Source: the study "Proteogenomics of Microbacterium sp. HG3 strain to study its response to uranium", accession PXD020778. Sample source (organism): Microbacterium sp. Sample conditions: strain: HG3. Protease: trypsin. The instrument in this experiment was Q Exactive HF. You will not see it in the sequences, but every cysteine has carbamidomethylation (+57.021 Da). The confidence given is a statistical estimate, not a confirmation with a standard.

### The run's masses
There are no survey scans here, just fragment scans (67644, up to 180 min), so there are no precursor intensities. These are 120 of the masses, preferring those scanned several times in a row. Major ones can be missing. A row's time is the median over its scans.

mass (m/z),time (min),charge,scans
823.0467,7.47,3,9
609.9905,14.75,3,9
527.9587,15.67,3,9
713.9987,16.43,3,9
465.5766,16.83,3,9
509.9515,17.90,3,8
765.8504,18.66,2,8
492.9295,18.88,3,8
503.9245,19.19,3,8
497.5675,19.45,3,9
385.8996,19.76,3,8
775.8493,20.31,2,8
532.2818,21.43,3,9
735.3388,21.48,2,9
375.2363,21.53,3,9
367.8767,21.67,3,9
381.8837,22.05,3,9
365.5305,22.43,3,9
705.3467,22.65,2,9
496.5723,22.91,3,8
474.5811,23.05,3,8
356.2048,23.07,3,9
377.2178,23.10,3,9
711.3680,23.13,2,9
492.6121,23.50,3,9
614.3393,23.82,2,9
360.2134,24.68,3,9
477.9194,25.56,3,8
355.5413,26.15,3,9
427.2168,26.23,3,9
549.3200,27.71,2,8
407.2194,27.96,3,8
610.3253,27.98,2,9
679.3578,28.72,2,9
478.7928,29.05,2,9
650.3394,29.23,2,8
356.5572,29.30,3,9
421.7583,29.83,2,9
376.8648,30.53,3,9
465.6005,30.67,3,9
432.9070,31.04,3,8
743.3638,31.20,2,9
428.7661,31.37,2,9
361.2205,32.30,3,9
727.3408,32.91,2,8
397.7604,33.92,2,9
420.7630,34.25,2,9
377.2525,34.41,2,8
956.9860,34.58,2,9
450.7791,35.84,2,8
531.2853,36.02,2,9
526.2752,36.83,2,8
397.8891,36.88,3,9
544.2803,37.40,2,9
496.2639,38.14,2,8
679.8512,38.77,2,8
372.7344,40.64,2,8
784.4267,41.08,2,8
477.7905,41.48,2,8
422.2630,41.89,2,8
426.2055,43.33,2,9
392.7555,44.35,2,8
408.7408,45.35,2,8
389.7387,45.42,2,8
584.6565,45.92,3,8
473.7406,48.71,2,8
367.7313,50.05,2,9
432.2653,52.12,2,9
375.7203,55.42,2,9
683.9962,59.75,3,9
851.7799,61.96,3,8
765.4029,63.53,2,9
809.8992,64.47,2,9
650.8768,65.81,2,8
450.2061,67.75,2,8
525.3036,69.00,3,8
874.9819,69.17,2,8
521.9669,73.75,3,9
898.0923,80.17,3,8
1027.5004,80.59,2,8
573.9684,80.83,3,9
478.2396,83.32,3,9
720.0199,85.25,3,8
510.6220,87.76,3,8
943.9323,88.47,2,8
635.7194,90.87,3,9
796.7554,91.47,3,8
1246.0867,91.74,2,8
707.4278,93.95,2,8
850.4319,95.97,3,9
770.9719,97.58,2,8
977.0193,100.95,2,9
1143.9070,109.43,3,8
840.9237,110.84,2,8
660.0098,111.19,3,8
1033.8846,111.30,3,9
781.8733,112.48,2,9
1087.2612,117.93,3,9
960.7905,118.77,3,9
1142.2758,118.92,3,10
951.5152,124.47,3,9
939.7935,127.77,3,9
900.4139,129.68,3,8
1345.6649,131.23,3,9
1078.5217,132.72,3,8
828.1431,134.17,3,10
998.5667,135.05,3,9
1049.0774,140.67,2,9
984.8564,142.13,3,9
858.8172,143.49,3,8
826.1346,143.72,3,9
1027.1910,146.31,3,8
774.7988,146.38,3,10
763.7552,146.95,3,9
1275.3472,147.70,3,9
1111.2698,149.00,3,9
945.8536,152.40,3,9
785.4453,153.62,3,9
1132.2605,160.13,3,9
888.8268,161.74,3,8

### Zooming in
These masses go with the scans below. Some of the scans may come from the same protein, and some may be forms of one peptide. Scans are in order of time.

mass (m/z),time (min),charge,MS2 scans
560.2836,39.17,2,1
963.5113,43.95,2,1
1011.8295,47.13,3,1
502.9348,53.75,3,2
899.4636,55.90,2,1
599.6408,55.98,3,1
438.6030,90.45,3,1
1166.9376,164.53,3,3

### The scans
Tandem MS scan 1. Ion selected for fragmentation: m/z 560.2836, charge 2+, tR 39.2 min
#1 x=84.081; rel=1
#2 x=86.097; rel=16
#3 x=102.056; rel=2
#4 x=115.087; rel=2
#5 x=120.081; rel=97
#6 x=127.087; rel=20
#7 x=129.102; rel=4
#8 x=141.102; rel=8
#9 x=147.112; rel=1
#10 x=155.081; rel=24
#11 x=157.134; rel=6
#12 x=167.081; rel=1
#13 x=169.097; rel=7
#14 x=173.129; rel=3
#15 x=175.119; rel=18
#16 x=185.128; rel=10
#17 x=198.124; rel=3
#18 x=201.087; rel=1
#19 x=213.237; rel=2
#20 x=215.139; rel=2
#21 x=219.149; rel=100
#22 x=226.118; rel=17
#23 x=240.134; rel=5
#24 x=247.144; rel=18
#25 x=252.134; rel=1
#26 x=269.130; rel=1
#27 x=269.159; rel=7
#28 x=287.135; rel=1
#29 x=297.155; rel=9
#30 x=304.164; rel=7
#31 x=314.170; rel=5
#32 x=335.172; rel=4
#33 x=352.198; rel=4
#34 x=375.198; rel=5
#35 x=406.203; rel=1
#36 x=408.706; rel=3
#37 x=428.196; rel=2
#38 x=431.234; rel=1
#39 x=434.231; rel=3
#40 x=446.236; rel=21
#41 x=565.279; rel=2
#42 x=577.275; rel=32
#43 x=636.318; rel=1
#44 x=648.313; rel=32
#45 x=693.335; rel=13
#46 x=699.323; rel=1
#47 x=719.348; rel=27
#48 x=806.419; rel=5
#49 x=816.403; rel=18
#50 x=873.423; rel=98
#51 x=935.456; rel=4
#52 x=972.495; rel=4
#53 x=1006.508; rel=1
Interpreted peaks:
y1 +R: 175.119
y3 +AE: 375.198
y4 +A: 446.236
y5 +M: 577.275
y6 +A: 648.313
y7 +A: 719.348
y8^2 +P: 408.706
y9 +G: 873.423
y10 +V: 972.495
b2 +FV: 247.144
b3 +G: 304.164
b9: 816.403
y2-17: 287.135
a2: 219.149
internal-GP-28: 127.087
internal-PA-28: 141.102
internal-GP: 155.081
internal-PA: 169.097
internal-AE: 201.087
internal-GPA: 226.118
internal-PAA: 240.134
internal-GPAA: 297.155
Imm-E: 102.056
Imm-F: 120.081
Peptide: FVGPAAMAAER (prob. 0.99)

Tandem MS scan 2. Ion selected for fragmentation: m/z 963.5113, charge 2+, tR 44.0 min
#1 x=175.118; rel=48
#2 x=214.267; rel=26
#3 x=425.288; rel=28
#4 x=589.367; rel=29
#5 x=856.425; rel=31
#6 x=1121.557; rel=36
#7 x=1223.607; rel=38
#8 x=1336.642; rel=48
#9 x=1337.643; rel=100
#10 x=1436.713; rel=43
Interpreted peaks:
y1 +R: 175.118
y8: 856.425
y11 +GHA: 1121.557
y13 +NT: 1336.642
b5: 589.367
y13 13C: 1337.643
Peptide: KLFTVNTGHAATAYFGAR isolated at M+1 (prob. 0.60)

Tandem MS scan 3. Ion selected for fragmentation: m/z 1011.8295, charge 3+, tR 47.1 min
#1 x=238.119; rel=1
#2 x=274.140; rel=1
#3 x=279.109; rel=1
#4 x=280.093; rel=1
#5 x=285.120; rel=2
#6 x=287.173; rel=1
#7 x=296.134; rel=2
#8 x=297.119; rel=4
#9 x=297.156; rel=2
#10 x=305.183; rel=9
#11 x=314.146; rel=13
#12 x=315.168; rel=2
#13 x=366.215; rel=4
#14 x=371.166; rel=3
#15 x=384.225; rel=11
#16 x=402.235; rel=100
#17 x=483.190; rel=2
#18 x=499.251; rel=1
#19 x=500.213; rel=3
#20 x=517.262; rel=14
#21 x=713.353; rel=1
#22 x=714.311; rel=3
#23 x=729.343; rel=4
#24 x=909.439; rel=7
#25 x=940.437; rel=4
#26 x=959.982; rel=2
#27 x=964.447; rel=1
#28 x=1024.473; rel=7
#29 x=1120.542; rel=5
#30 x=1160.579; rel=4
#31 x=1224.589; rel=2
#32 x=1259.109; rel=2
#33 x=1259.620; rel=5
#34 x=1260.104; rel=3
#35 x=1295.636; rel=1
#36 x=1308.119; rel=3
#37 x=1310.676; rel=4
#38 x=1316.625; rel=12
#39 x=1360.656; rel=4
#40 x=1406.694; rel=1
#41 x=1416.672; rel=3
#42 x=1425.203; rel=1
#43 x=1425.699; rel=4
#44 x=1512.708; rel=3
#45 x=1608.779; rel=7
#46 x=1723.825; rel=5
Interpreted peaks:
y3 +TGK: 305.183
y4 +P: 402.235
y5 +D: 517.262
y7 +PD: 729.343
y9 +PN: 940.437
y12 +LTR: 1310.676
y13 +D: 1425.699
y13^2: 713.353
y20^2: 1160.579
y24^2: 1360.656
b3 +NAQ: 314.146
b4 +G: 371.166
b5 +E: 500.213
b7 +VD: 714.311
b9 +LH: 964.447
b10 +R: 1120.542
b14: 1608.779
b15 +D: 1723.825
b22^2: 1259.109
b23^2 +D: 1316.625
y3-18: 287.173
y4-18: 384.225
y5-18: 499.251
b3-18: 296.134
b3-17: 297.119
b5-17: 483.190
b23-17^2: 1308.119
b22^2 13C: 1259.620
Peptide: NAQGEVDLHRPYIDDLTRPNPDDPTGK (prob. 0.99)

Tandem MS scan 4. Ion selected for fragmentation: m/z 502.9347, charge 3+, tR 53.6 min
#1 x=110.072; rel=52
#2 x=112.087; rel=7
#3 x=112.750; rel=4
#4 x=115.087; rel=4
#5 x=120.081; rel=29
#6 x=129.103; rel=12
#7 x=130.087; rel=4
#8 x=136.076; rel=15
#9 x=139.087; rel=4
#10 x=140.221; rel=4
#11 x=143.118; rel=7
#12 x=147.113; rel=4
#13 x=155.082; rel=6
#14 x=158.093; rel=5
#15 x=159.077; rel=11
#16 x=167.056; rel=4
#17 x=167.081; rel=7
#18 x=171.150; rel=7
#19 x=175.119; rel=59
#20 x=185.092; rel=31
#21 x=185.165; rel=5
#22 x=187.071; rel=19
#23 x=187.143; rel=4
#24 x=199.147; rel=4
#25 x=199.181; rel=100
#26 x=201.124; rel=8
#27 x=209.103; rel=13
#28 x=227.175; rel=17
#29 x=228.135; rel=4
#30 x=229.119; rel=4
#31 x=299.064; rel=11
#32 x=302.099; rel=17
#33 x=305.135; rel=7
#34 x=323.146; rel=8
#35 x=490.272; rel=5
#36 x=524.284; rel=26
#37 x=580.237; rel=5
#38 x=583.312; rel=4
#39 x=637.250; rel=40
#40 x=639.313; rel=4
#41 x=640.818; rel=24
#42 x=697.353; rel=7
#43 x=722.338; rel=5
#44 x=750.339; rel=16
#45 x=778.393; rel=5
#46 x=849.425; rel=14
Interpreted peaks:
y1 +R: 175.119
y4 +TTF: 524.284
y5 +D: 639.313
y8^2 +LAR: 490.272
y11^2 +DAD: 640.818
y12^2 +L: 697.353
b2 +IL: 227.175
y1-17: 158.093
y6-17: 778.393
y7-17: 849.425
a2: 199.181
internal-DA-28: 159.077
internal-DA: 187.071
internal-LD-28: 201.124
internal-LD: 229.119
internal-DAD: 302.099
Imm-R-17: 112.087
Imm-F: 120.081
Peptide: ILDADLARDTTFR (prob. 0.99)

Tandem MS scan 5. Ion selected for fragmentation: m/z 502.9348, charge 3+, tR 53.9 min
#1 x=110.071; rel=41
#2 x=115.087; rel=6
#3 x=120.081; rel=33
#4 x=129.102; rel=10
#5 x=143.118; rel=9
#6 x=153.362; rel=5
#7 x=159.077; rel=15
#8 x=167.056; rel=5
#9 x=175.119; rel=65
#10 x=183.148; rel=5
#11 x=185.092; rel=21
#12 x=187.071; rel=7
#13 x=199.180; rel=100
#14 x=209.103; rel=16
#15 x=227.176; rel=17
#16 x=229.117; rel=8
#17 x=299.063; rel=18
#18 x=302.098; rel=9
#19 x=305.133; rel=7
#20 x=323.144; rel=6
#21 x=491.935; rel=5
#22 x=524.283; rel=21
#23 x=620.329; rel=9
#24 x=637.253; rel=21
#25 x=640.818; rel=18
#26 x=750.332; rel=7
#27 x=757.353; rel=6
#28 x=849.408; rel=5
Same precursor as scan 4 and at about the same time. Recurring here: scan 4's b2, y1, y4 and y11^2.
Interpreted peaks:
y1 +R: 175.119
y4 +TTF: 524.283
y11^2: 640.818
b2 +IL: 227.176
y7-17: 849.408
a2: 199.180
internal-DA-28: 159.077
internal-DA: 187.071
internal-LD: 229.117
internal-DAD: 302.098
Imm-F: 120.081
Peptide: ILDADLARDTTFR (prob. 0.90)

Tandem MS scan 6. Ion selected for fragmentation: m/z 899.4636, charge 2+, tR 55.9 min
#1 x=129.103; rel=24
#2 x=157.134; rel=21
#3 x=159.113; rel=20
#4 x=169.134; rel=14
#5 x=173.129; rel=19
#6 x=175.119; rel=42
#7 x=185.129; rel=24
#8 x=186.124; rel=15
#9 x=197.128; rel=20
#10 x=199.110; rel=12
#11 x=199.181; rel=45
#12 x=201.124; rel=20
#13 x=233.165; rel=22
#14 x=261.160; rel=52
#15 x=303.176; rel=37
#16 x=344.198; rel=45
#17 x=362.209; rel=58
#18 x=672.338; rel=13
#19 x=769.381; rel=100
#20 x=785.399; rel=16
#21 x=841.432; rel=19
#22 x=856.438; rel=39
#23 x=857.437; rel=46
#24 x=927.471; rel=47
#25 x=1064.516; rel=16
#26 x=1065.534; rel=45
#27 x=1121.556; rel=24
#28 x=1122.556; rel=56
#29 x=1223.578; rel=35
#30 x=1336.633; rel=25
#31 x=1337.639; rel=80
Interpreted peaks:
y1 +R: 175.119
y3 +GA: 303.176
y7: 785.399
y8 +A: 856.438
y9 +A: 927.471
y10 +H: 1064.516
y11 +G: 1121.556
y13 +NT: 1336.633
b2 +LF: 261.160
b3 +T: 362.209
b3-18: 344.198
a2: 233.165
internal-TV-28: 173.129
internal-TV: 201.124
y8 13C: 857.437
y11 13C: 1122.556
y13 13C: 1337.639
Peptide: LFTVNTGHAATAYFGAR isolated at M+1 (prob. 0.85) / LFTVN(deam)TGHAATAYFGAR (prob. 0.10)
A deamidated peptide is hard to tell from a heavier isotope of the unmodified one.

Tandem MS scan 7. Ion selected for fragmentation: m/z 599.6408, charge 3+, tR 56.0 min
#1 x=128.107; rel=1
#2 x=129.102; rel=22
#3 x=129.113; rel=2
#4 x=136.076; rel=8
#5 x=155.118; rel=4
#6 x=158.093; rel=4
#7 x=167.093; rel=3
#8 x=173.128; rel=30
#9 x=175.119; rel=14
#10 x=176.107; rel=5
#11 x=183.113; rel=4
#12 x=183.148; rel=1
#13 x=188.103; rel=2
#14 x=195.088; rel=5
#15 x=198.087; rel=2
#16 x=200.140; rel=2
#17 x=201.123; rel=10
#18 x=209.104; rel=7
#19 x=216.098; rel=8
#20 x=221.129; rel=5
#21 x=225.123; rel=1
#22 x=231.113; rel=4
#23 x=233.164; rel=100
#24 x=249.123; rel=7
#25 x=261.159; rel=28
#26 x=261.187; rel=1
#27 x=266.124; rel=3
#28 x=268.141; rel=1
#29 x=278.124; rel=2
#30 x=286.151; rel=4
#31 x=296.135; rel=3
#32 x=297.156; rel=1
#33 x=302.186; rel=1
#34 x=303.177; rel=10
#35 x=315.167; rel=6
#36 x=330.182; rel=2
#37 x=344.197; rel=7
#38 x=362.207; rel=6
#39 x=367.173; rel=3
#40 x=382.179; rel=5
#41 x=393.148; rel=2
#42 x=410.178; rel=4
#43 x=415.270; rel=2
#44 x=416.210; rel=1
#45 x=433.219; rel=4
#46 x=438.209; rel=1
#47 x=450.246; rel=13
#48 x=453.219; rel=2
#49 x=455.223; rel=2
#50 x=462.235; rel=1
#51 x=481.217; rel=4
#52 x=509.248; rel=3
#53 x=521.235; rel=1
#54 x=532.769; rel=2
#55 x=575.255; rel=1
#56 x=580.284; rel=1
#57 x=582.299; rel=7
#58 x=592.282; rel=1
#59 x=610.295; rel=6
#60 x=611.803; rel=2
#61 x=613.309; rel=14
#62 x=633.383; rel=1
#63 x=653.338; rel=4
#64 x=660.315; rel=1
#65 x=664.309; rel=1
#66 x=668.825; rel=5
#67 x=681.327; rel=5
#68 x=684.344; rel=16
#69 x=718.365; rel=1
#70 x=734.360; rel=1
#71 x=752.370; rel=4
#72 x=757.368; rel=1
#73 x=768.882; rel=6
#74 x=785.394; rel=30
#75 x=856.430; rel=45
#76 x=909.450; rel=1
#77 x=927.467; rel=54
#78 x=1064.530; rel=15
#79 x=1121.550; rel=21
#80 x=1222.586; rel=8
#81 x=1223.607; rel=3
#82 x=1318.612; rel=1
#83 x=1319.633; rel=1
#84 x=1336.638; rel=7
Interpreted peaks:
y1 +R: 175.119
y3 +GA: 303.177
y4 +F: 450.246
y5 +Y: 613.309
y6 +A: 684.344
y7 +T: 785.394
y8 +A: 856.430
y9 +A: 927.467
y10 +H: 1064.530
y10^2: 532.769
y11 +G: 1121.550
y12 +T: 1222.586
y12^2: 611.803
y13 +N: 1336.638
y13^2: 668.825
y14^2 +V: 718.365
y15^2 +T: 768.882
b2 +LF: 261.159
b3 +T: 362.207
y1-17: 158.093
y3-17: 286.151
y4-17: 433.219
y9-18: 909.450
y13-17^2: 660.315
b3-18: 344.197
b9-18^2: 462.235
a2: 233.164
internal-GH-28: 167.093
internal-TV-28: 173.128
internal-TV-18: 183.113
internal-NT-28: 188.103
internal-GH: 195.088
internal-NT-18: 198.087
internal-TV: 201.123
internal-HA: 209.104
internal-NT: 216.098
internal-FT-28: 221.129
internal-FT-18: 231.113
internal-FT: 249.123
internal-GHA: 266.124
internal-TGH-18: 278.124
internal-TGH: 296.135
internal-TVN-18: 297.156
internal-TVN: 315.167
internal-TGHA: 367.173
internal-AYF: 382.179
internal-NTGH: 410.178
Imm-R: 129.113
Imm-Y: 136.076
Peptide: LFTVNTGHAATAYFGAR (prob. 0.99)

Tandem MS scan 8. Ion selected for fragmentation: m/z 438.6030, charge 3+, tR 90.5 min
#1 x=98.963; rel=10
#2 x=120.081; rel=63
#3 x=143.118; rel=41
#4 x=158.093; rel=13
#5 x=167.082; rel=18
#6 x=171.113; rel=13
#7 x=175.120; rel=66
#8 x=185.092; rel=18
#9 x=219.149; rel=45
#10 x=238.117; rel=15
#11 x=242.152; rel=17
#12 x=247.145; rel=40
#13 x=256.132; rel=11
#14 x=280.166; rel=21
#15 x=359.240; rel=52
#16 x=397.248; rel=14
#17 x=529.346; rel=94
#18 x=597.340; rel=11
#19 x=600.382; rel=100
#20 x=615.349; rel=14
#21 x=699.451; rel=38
Interpreted peaks:
y1 +R: 175.120
y3 +AL: 359.240
y5 +GL: 529.346
y6 +A: 600.382
y7 +V: 699.451
b2 +FV: 247.145
b6: 615.349
y1-17: 158.093
b6-18: 597.340
a2: 219.149
internal-VA-28: 143.118
internal-PS-18: 167.082
internal-VA: 171.113
internal-PS: 185.092
internal-AGL: 242.152
Imm-F: 120.081
Peptide: FVAPSIVAGLALR (prob. 0.99)

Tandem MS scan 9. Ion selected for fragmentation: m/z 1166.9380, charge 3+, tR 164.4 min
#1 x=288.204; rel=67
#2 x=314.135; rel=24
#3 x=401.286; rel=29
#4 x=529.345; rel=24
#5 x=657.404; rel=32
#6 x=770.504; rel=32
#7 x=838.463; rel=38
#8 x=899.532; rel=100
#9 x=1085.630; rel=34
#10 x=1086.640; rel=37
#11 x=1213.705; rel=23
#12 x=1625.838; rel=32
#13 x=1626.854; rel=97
Interpreted peaks:
y2 +LR: 288.204
y3 +L: 401.286
y4 +Q: 529.345
y5 +Q: 657.404
y6 +L: 770.504
y7 +E: 899.532
y9 +SV: 1085.630
y10 +Q: 1213.705
y14: 1625.838
y9 13C: 1086.640
y14 13C: 1626.854
Peptide: GLPTEALVAAVSAALEFDDPADEQSVELQQLLR isolated at M+3 (prob. 0.90)

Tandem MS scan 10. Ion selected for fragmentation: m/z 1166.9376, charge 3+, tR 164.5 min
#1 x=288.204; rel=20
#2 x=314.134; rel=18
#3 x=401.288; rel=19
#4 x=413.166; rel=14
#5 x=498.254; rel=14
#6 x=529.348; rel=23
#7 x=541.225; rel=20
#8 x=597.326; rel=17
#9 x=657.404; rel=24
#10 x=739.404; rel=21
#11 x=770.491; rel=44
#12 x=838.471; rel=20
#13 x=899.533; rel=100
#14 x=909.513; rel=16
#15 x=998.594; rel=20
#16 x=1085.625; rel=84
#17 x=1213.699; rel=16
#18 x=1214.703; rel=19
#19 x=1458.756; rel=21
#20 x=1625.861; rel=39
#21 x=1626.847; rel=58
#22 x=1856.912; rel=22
Interpreted peaks:
y2 +LR: 288.204
y3 +L: 401.288
y4 +Q: 529.348
y5 +Q: 657.404
y6 +L: 770.491
y7 +E: 899.533
y8 +V: 998.594
y9 +S: 1085.625
y10 +Q: 1213.699
y14: 1625.861
b5: 498.254
internal-PADE: 413.166
internal-PADEQ: 541.225
y10 13C: 1214.703
Peptide: GLPTEALVAAVSAALEFDDPADEQSVELQQLLR isolated at M+3 (prob. 0.90)

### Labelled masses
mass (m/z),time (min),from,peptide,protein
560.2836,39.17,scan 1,FVGPAAMAAER,Mannitol-1-phosphate 5-dehydrogenase (A0ACD4B902)
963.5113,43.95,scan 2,KLFTVNTGHAATAYFGAR isolated at M+1 (uncertain),"Mannitol-1-phosphate 5-dehydrogenase (A0ACD4B902), if the peptide is right"
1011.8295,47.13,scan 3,NAQGEVDLHRPYIDDLTRPNPDDPTGK,-
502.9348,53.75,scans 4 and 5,ILDADLARDTTFR,-
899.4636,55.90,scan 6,LFTVNTGHAATAYFGAR isolated at M+1,Mannitol-1-phosphate 5-dehydrogenase (A0ACD4B902)
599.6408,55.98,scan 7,LFTVNTGHAATAYFGAR,Mannitol-1-phosphate 5-dehydrogenase (A0ACD4B902)
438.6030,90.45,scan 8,FVAPSIVAGLALR,Mannitol-1-phosphate 5-dehydrogenase (A0ACD4B902)
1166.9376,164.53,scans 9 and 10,GLPTEALVAAVSAALEFDDPADEQSVELQQLLR isolated at M+3,Mannitol-1-phosphate 5-dehydrogenase (A0ACD4B902)

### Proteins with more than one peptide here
- Scans 1, 6, 7, 8, 9 and 10: 4 peptides of Mannitol-1-phosphate 5-dehydrogenase (NMQ05_06295, A0ACD4B902, Microbacterium maritypicum). These scans cover residues 96-108, 210-226 and 304-347 of its 385 residues. Scan 2 may belong here too.